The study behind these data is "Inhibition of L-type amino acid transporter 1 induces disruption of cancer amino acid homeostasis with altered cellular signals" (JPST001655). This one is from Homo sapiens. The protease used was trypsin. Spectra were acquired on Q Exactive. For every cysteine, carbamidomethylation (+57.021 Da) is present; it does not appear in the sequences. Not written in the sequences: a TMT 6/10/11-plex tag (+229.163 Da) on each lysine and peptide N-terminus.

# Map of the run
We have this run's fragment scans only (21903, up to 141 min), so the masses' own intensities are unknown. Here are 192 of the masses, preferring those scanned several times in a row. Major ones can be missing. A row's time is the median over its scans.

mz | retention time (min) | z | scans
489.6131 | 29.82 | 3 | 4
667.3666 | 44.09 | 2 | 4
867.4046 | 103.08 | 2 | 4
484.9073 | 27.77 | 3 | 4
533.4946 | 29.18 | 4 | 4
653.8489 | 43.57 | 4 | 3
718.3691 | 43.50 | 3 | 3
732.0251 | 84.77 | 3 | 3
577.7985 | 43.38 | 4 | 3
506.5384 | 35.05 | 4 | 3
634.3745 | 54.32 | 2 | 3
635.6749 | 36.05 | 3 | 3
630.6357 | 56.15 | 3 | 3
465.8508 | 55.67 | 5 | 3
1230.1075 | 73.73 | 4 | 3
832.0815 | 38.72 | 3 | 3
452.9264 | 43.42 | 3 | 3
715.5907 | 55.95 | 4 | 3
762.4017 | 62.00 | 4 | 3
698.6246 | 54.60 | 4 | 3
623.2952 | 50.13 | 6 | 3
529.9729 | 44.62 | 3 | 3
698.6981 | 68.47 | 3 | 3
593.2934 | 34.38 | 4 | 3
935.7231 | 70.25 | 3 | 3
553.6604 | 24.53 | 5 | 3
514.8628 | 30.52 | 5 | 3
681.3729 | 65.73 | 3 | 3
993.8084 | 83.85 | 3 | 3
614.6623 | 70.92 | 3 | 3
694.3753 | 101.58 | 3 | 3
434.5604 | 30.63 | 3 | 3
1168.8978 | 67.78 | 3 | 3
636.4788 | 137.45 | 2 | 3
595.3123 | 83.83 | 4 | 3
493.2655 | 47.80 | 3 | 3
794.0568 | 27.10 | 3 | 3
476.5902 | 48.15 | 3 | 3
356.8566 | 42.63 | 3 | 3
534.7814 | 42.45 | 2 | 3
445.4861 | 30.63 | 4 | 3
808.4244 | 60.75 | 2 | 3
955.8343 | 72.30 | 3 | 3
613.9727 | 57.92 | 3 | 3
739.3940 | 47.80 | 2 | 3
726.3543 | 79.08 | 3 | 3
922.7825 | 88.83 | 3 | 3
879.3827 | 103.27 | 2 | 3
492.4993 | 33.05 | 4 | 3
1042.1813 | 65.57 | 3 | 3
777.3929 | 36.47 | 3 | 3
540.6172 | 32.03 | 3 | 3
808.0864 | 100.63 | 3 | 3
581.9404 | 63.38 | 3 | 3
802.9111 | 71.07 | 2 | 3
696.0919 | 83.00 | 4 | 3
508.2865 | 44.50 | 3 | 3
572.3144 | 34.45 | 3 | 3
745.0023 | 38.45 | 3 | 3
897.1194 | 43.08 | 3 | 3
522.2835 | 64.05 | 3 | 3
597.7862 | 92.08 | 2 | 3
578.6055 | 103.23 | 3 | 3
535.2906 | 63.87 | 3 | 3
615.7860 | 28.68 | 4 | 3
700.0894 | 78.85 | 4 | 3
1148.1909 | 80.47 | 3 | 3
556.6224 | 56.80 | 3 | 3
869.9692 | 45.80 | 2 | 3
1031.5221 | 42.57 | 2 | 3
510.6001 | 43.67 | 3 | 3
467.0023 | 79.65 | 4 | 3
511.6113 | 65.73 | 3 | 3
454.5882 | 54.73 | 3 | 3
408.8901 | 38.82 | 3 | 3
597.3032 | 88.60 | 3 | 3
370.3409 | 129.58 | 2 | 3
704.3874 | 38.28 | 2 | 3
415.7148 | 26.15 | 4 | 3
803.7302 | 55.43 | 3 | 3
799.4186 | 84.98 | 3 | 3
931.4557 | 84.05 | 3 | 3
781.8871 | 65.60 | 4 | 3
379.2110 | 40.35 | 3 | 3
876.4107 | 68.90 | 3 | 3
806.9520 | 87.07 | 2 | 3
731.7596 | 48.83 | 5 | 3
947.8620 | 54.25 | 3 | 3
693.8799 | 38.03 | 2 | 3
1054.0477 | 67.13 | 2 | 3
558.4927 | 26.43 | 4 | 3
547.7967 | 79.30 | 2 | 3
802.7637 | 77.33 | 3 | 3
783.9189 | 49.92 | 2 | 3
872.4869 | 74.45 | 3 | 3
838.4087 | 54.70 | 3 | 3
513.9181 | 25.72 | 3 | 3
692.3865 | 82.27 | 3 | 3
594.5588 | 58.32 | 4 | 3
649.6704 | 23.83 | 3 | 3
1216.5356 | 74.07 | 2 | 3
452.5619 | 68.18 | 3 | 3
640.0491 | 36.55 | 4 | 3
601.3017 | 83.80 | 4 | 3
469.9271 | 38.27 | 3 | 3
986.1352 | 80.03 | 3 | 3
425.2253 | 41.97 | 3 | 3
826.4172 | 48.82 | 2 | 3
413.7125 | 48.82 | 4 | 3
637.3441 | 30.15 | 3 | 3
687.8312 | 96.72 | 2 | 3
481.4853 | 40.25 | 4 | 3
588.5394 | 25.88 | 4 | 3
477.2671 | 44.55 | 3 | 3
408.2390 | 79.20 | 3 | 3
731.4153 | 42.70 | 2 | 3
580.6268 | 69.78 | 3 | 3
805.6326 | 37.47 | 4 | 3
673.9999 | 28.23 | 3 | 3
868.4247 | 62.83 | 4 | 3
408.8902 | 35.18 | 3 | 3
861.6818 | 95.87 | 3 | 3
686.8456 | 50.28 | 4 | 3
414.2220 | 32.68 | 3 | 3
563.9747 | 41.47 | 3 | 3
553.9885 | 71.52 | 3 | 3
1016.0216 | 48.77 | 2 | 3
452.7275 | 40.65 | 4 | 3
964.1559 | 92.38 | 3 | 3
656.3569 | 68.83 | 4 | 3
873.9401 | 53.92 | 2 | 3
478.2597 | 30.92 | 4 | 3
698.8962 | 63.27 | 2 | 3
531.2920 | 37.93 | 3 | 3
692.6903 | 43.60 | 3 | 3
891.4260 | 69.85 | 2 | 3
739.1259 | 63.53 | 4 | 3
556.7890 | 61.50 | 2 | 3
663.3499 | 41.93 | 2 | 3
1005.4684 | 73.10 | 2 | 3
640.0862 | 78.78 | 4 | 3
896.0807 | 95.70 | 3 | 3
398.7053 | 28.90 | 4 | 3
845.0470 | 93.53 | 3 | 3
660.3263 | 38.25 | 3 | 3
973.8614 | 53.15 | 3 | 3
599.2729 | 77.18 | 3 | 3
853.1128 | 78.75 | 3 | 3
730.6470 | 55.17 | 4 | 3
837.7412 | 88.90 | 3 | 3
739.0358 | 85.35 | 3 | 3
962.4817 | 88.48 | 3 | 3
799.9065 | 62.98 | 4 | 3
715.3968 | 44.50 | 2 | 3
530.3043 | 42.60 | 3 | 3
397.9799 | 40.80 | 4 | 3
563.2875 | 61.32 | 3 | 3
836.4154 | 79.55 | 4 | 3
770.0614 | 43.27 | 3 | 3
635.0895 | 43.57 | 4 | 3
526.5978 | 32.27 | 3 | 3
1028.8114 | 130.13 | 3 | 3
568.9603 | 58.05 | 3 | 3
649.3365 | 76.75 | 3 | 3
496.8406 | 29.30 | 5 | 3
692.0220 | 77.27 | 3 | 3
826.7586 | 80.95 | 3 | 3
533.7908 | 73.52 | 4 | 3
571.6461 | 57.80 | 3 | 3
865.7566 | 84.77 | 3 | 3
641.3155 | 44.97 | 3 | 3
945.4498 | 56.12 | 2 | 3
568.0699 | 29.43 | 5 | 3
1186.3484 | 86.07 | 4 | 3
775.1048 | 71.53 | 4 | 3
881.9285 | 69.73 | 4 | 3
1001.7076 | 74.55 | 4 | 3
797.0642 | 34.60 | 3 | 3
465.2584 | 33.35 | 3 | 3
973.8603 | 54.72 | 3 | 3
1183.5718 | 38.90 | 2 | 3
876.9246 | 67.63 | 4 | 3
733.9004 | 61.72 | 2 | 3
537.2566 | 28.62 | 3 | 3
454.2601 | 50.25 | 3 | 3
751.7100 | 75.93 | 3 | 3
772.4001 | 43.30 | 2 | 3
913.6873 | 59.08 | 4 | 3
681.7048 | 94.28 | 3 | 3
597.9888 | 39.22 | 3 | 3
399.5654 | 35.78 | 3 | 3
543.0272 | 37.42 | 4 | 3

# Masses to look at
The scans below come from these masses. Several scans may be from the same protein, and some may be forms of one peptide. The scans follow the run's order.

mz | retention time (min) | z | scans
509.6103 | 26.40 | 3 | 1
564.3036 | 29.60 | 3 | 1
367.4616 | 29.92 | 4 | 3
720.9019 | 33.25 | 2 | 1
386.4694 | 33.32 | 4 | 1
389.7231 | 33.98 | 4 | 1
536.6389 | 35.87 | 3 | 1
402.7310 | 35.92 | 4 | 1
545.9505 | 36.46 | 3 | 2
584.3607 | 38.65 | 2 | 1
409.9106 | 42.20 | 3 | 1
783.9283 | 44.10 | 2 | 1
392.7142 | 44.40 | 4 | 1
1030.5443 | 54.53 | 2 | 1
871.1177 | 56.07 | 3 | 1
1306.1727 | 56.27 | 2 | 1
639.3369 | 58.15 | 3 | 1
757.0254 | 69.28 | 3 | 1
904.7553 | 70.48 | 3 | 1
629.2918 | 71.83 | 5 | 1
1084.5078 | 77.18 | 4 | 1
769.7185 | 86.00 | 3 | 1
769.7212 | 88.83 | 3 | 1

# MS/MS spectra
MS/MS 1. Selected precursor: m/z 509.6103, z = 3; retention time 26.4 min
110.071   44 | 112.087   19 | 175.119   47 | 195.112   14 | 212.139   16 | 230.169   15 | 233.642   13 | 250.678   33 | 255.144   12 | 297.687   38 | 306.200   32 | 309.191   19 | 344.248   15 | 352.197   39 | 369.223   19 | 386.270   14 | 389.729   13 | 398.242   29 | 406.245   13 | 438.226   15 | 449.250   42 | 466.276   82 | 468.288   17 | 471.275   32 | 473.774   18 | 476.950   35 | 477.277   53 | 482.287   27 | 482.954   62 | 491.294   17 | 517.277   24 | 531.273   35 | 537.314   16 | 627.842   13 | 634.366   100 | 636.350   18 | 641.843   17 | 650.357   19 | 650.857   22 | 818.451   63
Possible sequences:
- RRS(+79.97)PSPAPPPR | 99%
Protein: Serine/arginine repetitive matrix protein 1 (SRRM1, Q8IYB3)
Interpreted peaks:
mz,ion
112.09,R-NH3 immonium
175.12,y1+
195.11,int PP
230.17,cleaved tag
233.64,y4++
255.14,y2-NH3+
306.20,b3-H3PO4++
352.20,y3-NH3+
369.22,y3+
386.27,b1+
398.24,b5-H3PO4++
438.23,b5-H2O++
449.25,y4-NH3+
466.28,y4+
476.95,precursor-H3PO4+++
482.29,b7-H3PO4++
531.27,b7++
537.31,y5+
634.37,y6+
818.45,y8+

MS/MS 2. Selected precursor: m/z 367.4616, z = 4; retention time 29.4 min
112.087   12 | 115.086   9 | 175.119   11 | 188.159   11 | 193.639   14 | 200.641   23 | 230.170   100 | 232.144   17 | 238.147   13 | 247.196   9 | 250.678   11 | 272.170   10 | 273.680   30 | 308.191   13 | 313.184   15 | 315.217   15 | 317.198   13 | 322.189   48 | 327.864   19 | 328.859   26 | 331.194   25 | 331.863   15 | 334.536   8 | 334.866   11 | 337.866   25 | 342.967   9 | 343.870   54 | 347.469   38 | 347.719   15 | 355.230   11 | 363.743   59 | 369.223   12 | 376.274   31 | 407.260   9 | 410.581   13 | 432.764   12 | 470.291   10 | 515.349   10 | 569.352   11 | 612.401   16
Possible sequences:
- RTSS(+79.97)PPRK | 55%
- RTS(+79.97)SPPRK | 40%
Too few site-determining ions to place the modification firmly.
Protein: Serine/arginine repetitive matrix protein 1 (SRRM1, Q8IYB3)
Interpreted peaks (first sequence):
mz,ion
112.09,R-NH3 immonium
193.64,b1++
230.17,cleaved tag
315.22,y3++
322.19,b4-H3PO4++
342.97,precursor-H3PO4++++
355.23,y4-NH3++
363.74,y4++
376.27,y1+
470.29,b2-NH3+
515.35,y2-NH3+
612.40,y3-NH3+

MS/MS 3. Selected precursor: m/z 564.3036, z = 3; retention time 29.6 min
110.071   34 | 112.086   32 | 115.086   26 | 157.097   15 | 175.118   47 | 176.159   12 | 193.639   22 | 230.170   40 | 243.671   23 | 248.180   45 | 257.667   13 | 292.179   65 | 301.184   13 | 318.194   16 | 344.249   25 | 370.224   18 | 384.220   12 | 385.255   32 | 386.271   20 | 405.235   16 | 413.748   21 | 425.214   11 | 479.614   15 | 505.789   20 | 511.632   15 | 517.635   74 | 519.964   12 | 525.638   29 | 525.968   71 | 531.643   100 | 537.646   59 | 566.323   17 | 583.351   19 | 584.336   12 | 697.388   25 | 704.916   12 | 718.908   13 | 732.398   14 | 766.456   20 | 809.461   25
Possible sequences:
- RQS(+79.97)PSPSTRPIR | 55%
- RQSPS(+79.97)PSTRPIR | 45%
Too few site-determining ions to place the modification firmly.
Protein: Serine/arginine repetitive matrix protein 1 (SRRM1, Q8IYB3)
Interpreted peaks (first sequence):
mz,ion
112.09,R-NH3 immonium
175.12,y1+
193.64,b1++
230.17,cleaved tag
257.67,b2++
292.18,b3-H3PO4++
384.22,b5-H3PO4++
385.26,y3+
386.27,b1+
405.24,y7-NH3++
413.75,y7++
505.79,y9++
531.64,precursor-H3PO4+++
583.35,b3-H3PO4+
809.46,y7-NH3+

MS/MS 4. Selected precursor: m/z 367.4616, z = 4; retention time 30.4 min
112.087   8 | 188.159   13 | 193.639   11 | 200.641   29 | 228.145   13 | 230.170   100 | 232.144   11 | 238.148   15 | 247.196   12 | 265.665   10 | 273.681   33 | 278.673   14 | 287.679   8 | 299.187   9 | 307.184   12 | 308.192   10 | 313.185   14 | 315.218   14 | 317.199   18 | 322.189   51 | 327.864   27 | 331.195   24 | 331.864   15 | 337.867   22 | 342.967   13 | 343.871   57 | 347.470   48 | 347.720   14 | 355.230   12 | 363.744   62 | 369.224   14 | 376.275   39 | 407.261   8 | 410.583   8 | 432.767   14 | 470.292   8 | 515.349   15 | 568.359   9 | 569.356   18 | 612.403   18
Possible sequences:
- RTS(+79.97)SPPRK | 50%
- RTSS(+79.97)PPRK | 45%
Too few site-determining ions to place the modification firmly.
Protein: Serine/arginine repetitive matrix protein 1 (SRRM1, Q8IYB3)
Interpreted peaks (first sequence):
mz,ion
112.09,R-NH3 immonium
193.64,b1++
230.17,cleaved tag
278.67,b3-H3PO4++
315.22,y3++
322.19,b4-H3PO4++
342.97,precursor-H3PO4++++
355.23,y4-NH3++
363.74,y4++
376.28,y1+
407.26,y5++
470.29,b2-NH3+
515.35,y2-NH3+
612.40,y3-NH3+

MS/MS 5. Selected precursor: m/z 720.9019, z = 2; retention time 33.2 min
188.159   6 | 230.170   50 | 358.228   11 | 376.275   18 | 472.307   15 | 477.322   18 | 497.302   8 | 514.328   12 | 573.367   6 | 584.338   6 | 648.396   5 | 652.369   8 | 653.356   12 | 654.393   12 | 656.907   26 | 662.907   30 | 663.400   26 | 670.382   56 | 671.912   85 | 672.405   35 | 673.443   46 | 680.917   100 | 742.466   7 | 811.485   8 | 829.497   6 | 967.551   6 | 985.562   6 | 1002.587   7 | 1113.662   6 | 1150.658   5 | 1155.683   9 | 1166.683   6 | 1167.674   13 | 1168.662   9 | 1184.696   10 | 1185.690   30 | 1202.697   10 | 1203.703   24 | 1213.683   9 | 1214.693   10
Possible sequences:
- QRSS(+79.97)PVTK | 98%
Protein: Serine/arginine repetitive matrix protein 1 (SRRM1, Q8IYB3)
Interpreted peaks:
mz,ion
230.17,cleaved tag
358.23,b1+
376.28,y1+
477.32,y2+
497.30,b2-NH3+
514.33,b2+
573.37,a3+
584.34,b3-NH3+
670.38,b4-H3PO4+
671.91,precursor-H3PO4++
673.44,y4+
742.47,y5-H3PO4+
829.50,y6-H3PO4+
967.55,b7-H3PO4+

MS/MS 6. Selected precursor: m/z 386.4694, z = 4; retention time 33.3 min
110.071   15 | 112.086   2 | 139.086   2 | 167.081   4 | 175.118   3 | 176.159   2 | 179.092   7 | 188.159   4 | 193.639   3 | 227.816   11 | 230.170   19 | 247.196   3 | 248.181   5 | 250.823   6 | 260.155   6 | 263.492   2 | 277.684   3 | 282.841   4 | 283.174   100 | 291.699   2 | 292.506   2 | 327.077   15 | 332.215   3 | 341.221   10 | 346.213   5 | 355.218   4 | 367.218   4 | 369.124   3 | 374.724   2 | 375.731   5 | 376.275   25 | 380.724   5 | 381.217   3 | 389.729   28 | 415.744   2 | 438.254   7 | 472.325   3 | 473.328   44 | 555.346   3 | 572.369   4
Possible sequences:
- RVSHS(+79.97)PPPK | 95%
- RVS(+79.97)HSPPPK | 5%
Too few site-determining ions to place the modification firmly.
Protein: Serine/arginine repetitive matrix protein 1 (SRRM1, Q8IYB3)
Interpreted peaks (first sequence):
mz,ion
110.07,H immonium
112.09,R-NH3 immonium
193.64,b1++
230.17,cleaved tag
277.68,b3-H2O++
346.21,b4-H2O++
355.22,b4++
376.28,y1+
389.73,b5-H3PO4++
438.25,b6-H3PO4++
473.33,y2+
555.35,b3-NH3+
572.37,b3+

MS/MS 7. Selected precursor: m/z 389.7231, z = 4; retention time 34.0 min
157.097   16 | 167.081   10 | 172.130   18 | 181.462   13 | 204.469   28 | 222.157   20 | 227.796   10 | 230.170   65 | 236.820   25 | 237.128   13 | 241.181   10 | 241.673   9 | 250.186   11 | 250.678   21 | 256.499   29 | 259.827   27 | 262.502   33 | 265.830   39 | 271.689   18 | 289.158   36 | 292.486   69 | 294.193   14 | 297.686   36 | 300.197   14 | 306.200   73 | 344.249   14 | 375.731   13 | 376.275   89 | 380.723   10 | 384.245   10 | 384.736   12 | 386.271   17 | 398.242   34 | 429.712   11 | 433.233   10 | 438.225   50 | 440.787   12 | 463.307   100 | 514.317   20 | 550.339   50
Possible sequences:
- RRS(+79.97)PSLSSK | 95%
Protein: Serine/arginine repetitive matrix protein 1 (SRRM1, Q8IYB3)
Interpreted peaks:
mz,ion
181.46,b2+++
230.17,cleaved tag
237.13,b3+++
271.69,b2++
306.20,b3-H3PO4++
375.73,y5++
376.28,y1+
386.27,b1+
398.24,b5-H3PO4++
438.23,b5-H2O++
463.31,y2+
550.34,y3+

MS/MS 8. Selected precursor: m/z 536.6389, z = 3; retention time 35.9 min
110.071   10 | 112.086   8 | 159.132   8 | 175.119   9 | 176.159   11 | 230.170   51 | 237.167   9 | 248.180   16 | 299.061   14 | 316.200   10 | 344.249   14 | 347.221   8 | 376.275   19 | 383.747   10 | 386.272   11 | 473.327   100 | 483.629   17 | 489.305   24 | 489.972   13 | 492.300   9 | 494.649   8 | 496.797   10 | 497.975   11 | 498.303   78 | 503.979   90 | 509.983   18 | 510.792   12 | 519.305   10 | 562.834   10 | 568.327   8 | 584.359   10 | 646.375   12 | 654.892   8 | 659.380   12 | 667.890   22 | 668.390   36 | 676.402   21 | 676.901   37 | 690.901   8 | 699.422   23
Possible sequences:
- RVSRT(+79.97)PEPK | 70%
- RVS(+79.97)RTPEPK | 25%
Too few site-determining ions to place the modification firmly.
Protein: Serine/arginine repetitive matrix protein 1 (SRRM1, Q8IYB3)
Interpreted peaks (first sequence):
mz,ion
112.09,R-NH3 immonium
230.17,cleaved tag
237.17,y2++
376.28,y1+
386.27,b1+
473.33,y2+
503.98,precursor-H3PO4+++
519.31,b7-H3PO4++
562.83,y8-H3PO4++
584.36,y3-H2O+
699.42,y4+

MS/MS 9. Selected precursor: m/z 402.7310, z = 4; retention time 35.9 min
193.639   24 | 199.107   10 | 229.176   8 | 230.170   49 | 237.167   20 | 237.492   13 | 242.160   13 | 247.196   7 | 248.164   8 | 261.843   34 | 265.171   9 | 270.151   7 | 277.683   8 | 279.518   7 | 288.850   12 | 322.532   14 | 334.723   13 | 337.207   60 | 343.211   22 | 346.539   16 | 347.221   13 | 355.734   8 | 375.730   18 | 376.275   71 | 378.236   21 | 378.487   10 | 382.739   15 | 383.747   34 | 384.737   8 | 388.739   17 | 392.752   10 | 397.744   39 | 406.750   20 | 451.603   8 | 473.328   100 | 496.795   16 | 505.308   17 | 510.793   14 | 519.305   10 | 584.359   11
Possible sequences:
- RVS(+79.97)RTPEPK | 95%
- RVSRT(+79.97)PEPK | 5%
Too few site-determining ions to place the modification firmly.
Protein: Serine/arginine repetitive matrix protein 1 (SRRM1, Q8IYB3)
Interpreted peaks (first sequence):
mz,ion
193.64,b1++
230.17,cleaved tag
237.17,y2++
270.15,b4+++
277.68,b3-H3PO4++
355.73,b4-H3PO4++
376.28,y1+
378.24,precursor-H3PO4++++
378.49,precursor-H3PO4++++ isotope
473.33,y2+
519.31,b7-H3PO4++
584.36,y3-H2O+

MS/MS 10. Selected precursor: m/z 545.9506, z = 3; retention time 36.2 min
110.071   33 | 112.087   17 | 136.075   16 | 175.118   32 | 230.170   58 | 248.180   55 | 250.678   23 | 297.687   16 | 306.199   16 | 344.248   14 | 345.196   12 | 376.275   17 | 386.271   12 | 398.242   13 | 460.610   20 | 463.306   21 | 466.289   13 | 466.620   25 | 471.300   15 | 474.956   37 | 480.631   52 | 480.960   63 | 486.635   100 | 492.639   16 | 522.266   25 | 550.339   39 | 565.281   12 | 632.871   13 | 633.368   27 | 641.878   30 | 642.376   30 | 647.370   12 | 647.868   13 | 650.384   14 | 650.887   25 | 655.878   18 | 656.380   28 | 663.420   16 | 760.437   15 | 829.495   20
Relative to scan 7, the neutral mass is about 79.97 Da heavier. Recurring here: that scan's b1+, y1+, y2+ and y3+.
Possible sequences:
- RRS(+79.97)PS(+79.97)LSSK | 70%
- RRS(+79.97)PSLS(+79.97)SK | 15%
Too few site-determining ions to place the modification firmly.
Protein: Serine/arginine repetitive matrix protein 1 (SRRM1, Q8IYB3)
Interpreted peaks (first sequence):
mz,ion
112.09,R-NH3 immonium
230.17,cleaved tag
306.20,b3-H3PO4++
376.28,y1+
386.27,b1+
463.31,y2+
550.34,y3+
663.42,y4+
829.50,y6-H3PO4+

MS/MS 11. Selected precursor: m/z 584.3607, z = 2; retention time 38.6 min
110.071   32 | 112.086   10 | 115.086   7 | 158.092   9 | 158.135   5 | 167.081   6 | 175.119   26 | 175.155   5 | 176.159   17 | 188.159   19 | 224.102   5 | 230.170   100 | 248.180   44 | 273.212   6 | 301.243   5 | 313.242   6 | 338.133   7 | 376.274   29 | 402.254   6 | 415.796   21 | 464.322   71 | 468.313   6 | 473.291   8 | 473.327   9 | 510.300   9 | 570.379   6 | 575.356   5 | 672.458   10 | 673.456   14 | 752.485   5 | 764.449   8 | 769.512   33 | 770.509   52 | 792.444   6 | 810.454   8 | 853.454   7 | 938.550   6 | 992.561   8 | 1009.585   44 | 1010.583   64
Possible sequences:
- SPSPPPK | 30%
- none of these | 70%
Protein: Serine/arginine repetitive matrix protein 1 (SRRM1, Q8IYB3) (or a close relative), if the peptide is right
Interpreted peaks:
mz,ion
230.17,cleaved tag
376.27,y1+
473.29,a3+
473.33,y2+
570.38,y3+
575.36,precursor-H2O++
764.45,a6+
792.44,b6+

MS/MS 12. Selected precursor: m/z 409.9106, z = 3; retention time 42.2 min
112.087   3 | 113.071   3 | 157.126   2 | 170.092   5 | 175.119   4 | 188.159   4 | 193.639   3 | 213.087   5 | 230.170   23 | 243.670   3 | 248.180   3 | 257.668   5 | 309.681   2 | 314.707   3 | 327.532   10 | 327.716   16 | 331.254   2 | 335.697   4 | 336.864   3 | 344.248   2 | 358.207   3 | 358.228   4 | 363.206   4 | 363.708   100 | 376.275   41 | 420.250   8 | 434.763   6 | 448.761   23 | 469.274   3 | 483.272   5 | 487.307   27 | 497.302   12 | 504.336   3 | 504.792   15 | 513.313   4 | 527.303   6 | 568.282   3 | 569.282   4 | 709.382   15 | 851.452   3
Possible sequences:
- RYS(-18.01)PPIQR | 35%
- none of these | 65%
Protein: Serine/arginine repetitive matrix protein 1 (SRRM1, Q8IYB3), if the peptide is right
Interpreted peaks:
mz,ion
112.09,R-NH3 immonium
175.12,y1+
193.64,b1++
230.17,cleaved tag
309.68,b3++
358.21,b4++
513.31,y4+
527.30,b7++

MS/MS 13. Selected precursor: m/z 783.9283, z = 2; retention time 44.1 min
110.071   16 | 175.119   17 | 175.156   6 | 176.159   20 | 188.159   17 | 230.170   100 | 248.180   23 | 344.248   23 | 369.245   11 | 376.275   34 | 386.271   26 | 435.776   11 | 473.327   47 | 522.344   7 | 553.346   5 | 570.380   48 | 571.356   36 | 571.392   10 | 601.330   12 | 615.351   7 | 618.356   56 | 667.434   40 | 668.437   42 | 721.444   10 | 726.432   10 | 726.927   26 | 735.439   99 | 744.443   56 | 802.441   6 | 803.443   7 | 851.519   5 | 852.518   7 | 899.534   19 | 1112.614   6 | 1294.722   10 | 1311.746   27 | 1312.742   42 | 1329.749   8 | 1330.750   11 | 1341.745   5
Possible sequences:
- RYS(+79.97)PSPPPK | 95%
Protein: Serine/arginine repetitive matrix protein 1 (SRRM1, Q8IYB3)
Interpreted peaks:
mz,ion
230.17,cleaved tag
376.28,y1+
386.27,b1+
473.33,y2+
570.38,y3+
618.36,b3-H3PO4+
667.43,y4+
802.44,b5-H3PO4+
851.52,y6+

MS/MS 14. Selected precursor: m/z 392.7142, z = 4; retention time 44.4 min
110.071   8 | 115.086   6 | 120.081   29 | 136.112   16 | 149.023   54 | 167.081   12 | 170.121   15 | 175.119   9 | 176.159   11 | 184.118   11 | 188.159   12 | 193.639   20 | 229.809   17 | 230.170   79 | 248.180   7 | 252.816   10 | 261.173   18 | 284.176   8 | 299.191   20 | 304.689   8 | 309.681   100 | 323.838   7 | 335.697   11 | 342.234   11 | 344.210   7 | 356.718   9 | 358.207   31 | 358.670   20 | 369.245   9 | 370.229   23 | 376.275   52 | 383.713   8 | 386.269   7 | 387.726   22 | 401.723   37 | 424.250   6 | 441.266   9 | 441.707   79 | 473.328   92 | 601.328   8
Possible sequences:
- RYS(+79.97)PSPPPK picked at isotope +1 | 70%
- none of these | 30%
Protein: Serine/arginine repetitive matrix protein 1 (SRRM1, Q8IYB3), if the peptide is right
Interpreted peaks:
mz,ion
193.64,b1++
230.17,cleaved tag
309.68,b3-H3PO4++
358.21,b4-H3PO4++
358.67,b3++
376.28,y1+
386.27,b1+
401.72,b5-H3PO4++
441.71,b5-H2O++
473.33,y2+

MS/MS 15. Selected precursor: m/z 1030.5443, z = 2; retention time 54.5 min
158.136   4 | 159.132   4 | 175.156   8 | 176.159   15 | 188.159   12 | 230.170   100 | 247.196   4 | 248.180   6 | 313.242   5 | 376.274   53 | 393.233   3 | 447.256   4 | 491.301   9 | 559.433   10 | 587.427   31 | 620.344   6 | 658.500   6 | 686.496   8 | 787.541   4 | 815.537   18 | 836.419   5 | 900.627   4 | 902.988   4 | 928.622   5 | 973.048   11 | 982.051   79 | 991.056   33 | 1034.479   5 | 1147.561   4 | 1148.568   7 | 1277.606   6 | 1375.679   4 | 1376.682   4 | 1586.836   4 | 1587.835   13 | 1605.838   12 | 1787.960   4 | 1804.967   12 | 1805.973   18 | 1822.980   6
Possible sequences:
- KVELS(+79.97)ESEEDK | 98%
Protein: Serine/arginine repetitive matrix protein 1 (SRRM1, Q8IYB3)
Interpreted peaks:
mz,ion
230.17,cleaved tag
376.27,y1+
491.30,y2+
559.43,a1+
587.43,b1+
620.34,y3+
658.50,a2+
686.50,b2+
787.54,a3+
815.54,b3+
836.42,y5+
900.63,a4+
928.62,b4+
1034.48,y7-H3PO4+
1147.56,y8-H3PO4+
1375.68,y10-H3PO4+
1376.68,y10-H3PO4+ isotope
1586.84,b10-H3PO4+

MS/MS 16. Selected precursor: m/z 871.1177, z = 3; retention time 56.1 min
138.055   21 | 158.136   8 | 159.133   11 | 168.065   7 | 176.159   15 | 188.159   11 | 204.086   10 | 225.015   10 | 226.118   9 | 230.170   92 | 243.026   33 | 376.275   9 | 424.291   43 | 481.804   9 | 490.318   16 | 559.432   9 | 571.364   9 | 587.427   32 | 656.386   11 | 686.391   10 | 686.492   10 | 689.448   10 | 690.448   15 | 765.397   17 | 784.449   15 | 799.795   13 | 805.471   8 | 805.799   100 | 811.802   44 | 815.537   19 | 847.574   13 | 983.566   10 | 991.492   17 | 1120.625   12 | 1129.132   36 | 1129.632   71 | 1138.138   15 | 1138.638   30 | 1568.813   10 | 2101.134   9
Against scan 15, the neutral mass is about 551.26 Da heavier. Shared peaks include scan 15's b1+, b2+, b3+ and y1+.
Possible sequences:
- KVELS(+79.97)ES(+79.97)EEDKGGK | 99%
Protein: Serine/arginine repetitive matrix protein 1 (SRRM1, Q8IYB3)
Interpreted peaks:
mz,ion
230.17,cleaved tag
376.28,y1+
424.29,y4++
481.80,y5++
490.32,y3+
559.43,a1+
587.43,b1+
686.49,b2+
815.54,b3+
847.57,y4+

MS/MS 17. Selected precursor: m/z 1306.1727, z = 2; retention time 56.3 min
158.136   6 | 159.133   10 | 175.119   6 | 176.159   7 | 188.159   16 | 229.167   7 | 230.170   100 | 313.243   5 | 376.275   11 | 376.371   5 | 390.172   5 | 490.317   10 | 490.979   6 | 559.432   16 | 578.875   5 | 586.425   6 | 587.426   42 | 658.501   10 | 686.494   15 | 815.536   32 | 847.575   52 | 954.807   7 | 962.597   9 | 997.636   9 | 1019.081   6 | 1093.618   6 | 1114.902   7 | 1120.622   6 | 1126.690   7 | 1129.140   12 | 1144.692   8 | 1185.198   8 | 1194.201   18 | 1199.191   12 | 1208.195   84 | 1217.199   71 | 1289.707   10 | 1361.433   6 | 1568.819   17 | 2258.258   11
The same neutral mass as scan 16, at another charge and at about the same time. Recurring here: scan 16's b1+, b2+, b3+, y1+, y3+ and y4+.
Possible sequences:
- KVELS(+79.97)ES(+79.97)EEDKGGK | 99%
Protein: Serine/arginine repetitive matrix protein 1 (SRRM1, Q8IYB3)
Interpreted peaks:
mz,ion
230.17,cleaved tag
376.28,y1+
490.32,y3+
559.43,a1+
587.43,b1+
658.50,a2+
686.49,b2+
815.54,b3+
847.58,y4+
962.60,y5+
997.64,b5-H3PO4+
1126.69,b6-H3PO4+
1289.71,y8-H3PO4+

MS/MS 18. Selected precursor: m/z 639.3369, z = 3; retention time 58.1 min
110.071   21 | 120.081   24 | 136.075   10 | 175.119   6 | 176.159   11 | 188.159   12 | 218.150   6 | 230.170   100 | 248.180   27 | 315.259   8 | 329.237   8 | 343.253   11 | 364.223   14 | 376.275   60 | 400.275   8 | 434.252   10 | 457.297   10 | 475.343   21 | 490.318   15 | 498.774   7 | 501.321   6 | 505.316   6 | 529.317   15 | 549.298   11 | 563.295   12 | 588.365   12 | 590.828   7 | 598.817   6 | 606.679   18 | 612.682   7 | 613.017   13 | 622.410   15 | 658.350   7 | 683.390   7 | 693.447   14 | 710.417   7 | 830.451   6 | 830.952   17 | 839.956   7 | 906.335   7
Possible sequences:
- INNRAS(+79.97)EEAFVK | 99%
Protein: Isoform Non-brain of Clathrin light chain B (CLTB, P09497-2)
Interpreted peaks:
mz,ion
120.08,F immonium
230.17,cleaved tag
315.26,a1+
343.25,b1+
364.22,b4++
376.28,y1+
434.25,b6-H3PO4++
457.30,b2+
475.34,y2+
498.77,b7-H3PO4++
563.30,b8-H3PO4++
598.82,b9-H3PO4++
606.68,precursor-H3PO4+++
622.41,y3+
693.45,y4+
710.42,b4-NH3+

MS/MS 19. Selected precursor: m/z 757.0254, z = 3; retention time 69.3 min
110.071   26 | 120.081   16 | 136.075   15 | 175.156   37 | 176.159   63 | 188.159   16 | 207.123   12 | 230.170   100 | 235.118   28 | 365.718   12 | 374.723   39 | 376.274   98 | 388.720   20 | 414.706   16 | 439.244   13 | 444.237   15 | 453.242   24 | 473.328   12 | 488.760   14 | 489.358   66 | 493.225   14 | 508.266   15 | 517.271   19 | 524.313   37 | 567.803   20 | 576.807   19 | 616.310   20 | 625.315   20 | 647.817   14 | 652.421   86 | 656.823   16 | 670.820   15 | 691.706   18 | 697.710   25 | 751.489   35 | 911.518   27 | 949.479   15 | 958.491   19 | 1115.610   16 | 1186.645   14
Possible sequences:
- S(+79.97)RS(+79.97)PHEAGFCVYLK | 99%
Protein: RNA-binding protein 12 (RBM12, Q9NTZ6)
Interpreted peaks:
mz,ion
110.07,H immonium
120.08,F immonium
136.08,Y immonium
230.17,cleaved tag
376.27,y1+
489.36,y2+
493.23,b6-H3PO4++
517.27,y11+++
652.42,y3+
751.49,y4+
911.52,y5+
1115.61,y7+
1186.65,y8+

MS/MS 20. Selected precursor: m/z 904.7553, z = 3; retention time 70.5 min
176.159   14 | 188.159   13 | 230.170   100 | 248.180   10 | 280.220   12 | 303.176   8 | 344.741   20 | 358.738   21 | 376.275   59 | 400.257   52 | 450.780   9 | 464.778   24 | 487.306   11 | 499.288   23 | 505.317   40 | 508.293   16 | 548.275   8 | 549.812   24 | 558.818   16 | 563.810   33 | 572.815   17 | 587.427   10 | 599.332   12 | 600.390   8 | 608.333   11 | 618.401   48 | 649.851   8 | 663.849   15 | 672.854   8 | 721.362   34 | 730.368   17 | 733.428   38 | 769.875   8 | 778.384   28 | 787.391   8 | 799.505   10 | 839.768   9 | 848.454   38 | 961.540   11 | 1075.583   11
Possible sequences:
- KET(+79.97)ES(+79.97)EAEDNLDDLEK | 99%
Protein: Serine/arginine repetitive matrix protein 1 (SRRM1, Q8IYB3)
Interpreted peaks:
mz,ion
230.17,cleaved tag
358.74,b2++
376.28,y1+
400.26,b3-H3PO4++
464.78,b4-H3PO4++
487.31,y2-H2O+
505.32,y2+
548.28,b5-H3PO4++
587.43,b1+
600.39,y3-H2O+
618.40,y3+
733.43,y4+
799.51,b3-H3PO4+
848.45,y5+
961.54,y6+
1075.58,y7+

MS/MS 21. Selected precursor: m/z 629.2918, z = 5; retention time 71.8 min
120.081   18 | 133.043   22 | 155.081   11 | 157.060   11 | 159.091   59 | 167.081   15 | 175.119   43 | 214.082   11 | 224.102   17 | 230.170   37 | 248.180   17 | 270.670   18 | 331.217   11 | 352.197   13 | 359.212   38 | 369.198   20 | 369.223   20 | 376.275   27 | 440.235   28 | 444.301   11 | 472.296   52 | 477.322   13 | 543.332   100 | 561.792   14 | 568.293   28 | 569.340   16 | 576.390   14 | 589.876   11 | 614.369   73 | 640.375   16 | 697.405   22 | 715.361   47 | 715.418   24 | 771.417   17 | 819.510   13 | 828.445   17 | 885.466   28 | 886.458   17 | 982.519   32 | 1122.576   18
Possible sequences:
- EIAATCSGTEWGQSSGAAS(+79.97)PGLFQAGHR | 98%
Protein: Protein numb homolog (NUMB, P49757)
Interpreted peaks:
mz,ion
120.08,F immonium
133.04,C(cam) immonium
155.08,int PG
159.09,W immonium
175.12,y1+
230.17,cleaved tag
331.22,a1+
359.21,b1+
369.20,y3+
440.24,y4+
444.30,a2+
472.30,b2+
543.33,b3+
561.79,y11-H3PO4++
568.29,y5+
614.37,b4+
697.41,b5-H2O+
715.36,y6+
715.42,b5+
828.45,y7+
885.47,y8+
982.52,y9+
1122.58,y11-H3PO4+

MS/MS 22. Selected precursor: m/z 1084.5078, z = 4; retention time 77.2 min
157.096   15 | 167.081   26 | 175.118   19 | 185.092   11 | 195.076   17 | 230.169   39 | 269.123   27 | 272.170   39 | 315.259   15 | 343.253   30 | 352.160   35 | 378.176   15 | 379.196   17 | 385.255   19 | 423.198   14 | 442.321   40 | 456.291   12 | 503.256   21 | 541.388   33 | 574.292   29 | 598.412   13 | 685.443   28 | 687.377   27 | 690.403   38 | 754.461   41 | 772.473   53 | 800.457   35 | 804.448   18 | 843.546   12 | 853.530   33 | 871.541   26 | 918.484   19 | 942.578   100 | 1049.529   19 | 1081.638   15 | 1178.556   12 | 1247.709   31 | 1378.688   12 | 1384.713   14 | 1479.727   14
Possible sequences:
- IVVGSSVAPGNTAPS(+79.97)PSSPTS(+79.97)PTSDATTSLEMNNPHAIPR picked at isotope +1 | 10%
- IVVGSSVAPGNTAPSPSS(+79.97)PTS(+79.97)PTSDATTSLEMNNPHAIPR picked at isotope +1 | 10%
- IVVGSSVAPGNTAPS(+79.97)PSS(+79.97)PTSPTSDATTSLEMNNPHAIPR picked at isotope +1 | 10%
- none of these | 70%
Too few site-determining ions to place the modification firmly.
Protein: Protein numb homolog (NUMB, P49757), if the peptide is right
Interpreted peaks (first sequence):
mz,ion
157.10,int VG
167.08,int PS-H2O
175.12,y1+
185.09,int PS
230.17,cleaved tag
269.12,int PGN
272.17,y2+
315.26,a1+
343.25,b1+
385.26,y3+
442.32,b2+
456.29,y4+
541.39,b3+
598.41,b4+
685.44,b5+
690.40,y6+
754.46,b6-H2O+
772.47,b6+
804.45,y7+
843.55,a7+
853.53,b7-H2O+
871.54,b7+
918.48,y8+
942.58,b8+
1049.53,y9+
1378.69,y12+
1479.73,y13+

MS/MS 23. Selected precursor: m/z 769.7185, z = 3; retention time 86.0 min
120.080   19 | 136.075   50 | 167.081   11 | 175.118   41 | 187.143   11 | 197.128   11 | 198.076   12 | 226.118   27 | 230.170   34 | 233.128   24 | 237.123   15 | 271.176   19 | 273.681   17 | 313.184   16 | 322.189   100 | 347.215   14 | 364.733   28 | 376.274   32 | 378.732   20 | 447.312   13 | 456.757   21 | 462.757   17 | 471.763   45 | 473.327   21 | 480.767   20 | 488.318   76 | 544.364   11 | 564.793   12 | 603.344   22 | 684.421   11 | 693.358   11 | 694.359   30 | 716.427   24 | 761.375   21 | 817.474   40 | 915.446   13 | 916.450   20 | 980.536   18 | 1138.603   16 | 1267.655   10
Possible sequences:
- RTSS(+79.97)IADEGTYTLDSILR | 75%
- RTS(+79.97)SIADEGTYTLDSILR | 20%
- RT(+79.97)SSIADEGTYTLDSILR | 5%
Too few site-determining ions to place the modification firmly.
Protein: Unconventional myosin-Va (MYO5A, Q9Y4I1)
Interpreted peaks (first sequence):
mz,ion
136.08,Y immonium
175.12,y1+
230.17,cleaved tag
271.18,y2-NH3+
322.19,b4-H3PO4++
378.73,b5-H3PO4++
471.76,b7-H3PO4++
488.32,y4+
564.79,b9-H3PO4++
603.34,y5+
716.43,y6+
817.47,y7+
980.54,y8+
1138.60,y10+
1267.66,y11+

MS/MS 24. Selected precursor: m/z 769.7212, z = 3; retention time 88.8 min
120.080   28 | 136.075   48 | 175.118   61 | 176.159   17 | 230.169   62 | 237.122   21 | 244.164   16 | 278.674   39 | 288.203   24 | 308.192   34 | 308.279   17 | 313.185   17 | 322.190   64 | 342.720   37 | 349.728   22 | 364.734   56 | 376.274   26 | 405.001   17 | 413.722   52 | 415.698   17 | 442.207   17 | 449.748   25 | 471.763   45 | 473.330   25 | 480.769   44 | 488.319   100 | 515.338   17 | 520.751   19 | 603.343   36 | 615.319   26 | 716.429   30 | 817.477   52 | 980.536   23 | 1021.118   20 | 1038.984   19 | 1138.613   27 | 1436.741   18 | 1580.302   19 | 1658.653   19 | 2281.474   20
Possible sequences:
- RTS(+79.97)SIADEGTYTLDSILR | 90%
- RTSS(+79.97)IADEGTYTLDSILR | 5%
Too few site-determining ions to place the modification firmly.
Protein: Unconventional myosin-Va (MYO5A, Q9Y4I1)
Interpreted peaks (first sequence):
mz,ion
136.08,Y immonium
175.12,y1+
230.17,cleaved tag
244.16,b2++
278.67,b3-H3PO4++
288.20,y2+
322.19,b4-H3PO4++
471.76,b7-H3PO4++
488.32,y4+
520.75,b7++
603.34,y5+
615.32,b10-H3PO4++
716.43,y6+
817.48,y7+
980.54,y8+
1138.61,y10+

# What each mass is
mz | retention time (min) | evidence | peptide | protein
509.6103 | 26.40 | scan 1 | RRS(+79.97)PSPAPPPR | SRRM1
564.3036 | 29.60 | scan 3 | RQS(+79.97)PSPSTRPIR (site uncertain) | SRRM1
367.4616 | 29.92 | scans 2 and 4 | RTSS(+79.97)PPRK (site uncertain) | SRRM1
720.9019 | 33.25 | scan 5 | QRSS(+79.97)PVTK | SRRM1
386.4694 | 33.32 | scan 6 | RVSHS(+79.97)PPPK (site uncertain) | SRRM1
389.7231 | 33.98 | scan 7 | RRS(+79.97)PSLSSK | SRRM1
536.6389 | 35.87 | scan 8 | RVSRT(+79.97)PEPK (site uncertain) | SRRM1
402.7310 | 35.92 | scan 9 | RVS(+79.97)RTPEPK (site uncertain) | SRRM1
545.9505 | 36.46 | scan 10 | RRS(+79.97)PS(+79.97)LSSK (site uncertain) | SRRM1
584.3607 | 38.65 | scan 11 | SPSPPPK (only a guess) | SRRM1 (or a close relative), if the peptide is right
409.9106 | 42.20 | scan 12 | RYS(-18.01)PPIQR (only a guess) | SRRM1, if the peptide is right
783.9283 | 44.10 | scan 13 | RYS(+79.97)PSPPPK | SRRM1
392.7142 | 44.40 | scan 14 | RYS(+79.97)PSPPPK picked at isotope +1 (uncertain) | SRRM1, if the peptide is right
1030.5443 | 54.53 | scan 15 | KVELS(+79.97)ESEEDK | SRRM1
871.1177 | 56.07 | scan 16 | KVELS(+79.97)ES(+79.97)EEDKGGK | SRRM1
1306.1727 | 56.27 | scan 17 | KVELS(+79.97)ES(+79.97)EEDKGGK | SRRM1
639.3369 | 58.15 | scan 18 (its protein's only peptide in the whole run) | INNRAS(+79.97)EEAFVK | CLTB (rests on one peptide)
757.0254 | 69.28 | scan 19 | S(+79.97)RS(+79.97)PHEAGFCVYLK | RBM12
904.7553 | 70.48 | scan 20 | KET(+79.97)ES(+79.97)EAEDNLDDLEK | SRRM1
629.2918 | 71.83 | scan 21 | EIAATCSGTEWGQSSGAAS(+79.97)PGLFQAGHR | NUMB
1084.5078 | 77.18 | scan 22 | IVVGSSVAPGNTAPS(+79.97)PSSPTS(+79.97)PTSDATTSLEMNNPHAIPR picked at isotope +1 (only a guess) | NUMB, if the peptide is right
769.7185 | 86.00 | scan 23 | RTSS(+79.97)IADEGTYTLDSILR (site uncertain) | MYO5A
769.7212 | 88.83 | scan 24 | RTS(+79.97)SIADEGTYTLDSILR (site uncertain) | MYO5A

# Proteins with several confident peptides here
- Scans 1, 2, 3, 4, 5, 6, 7, 8, 9, 10, 13, 15, 16, 17 and 20: 11 peptides of Serine/arginine repetitive matrix protein 1 (SRRM1, Q8IYB3). These scans cover residues 377-384, 459-472, 558-568, 603-611, 634-659, 711-731 and 870-885 of its 904 residues. Scans 11, 12 and 14 may belong here too.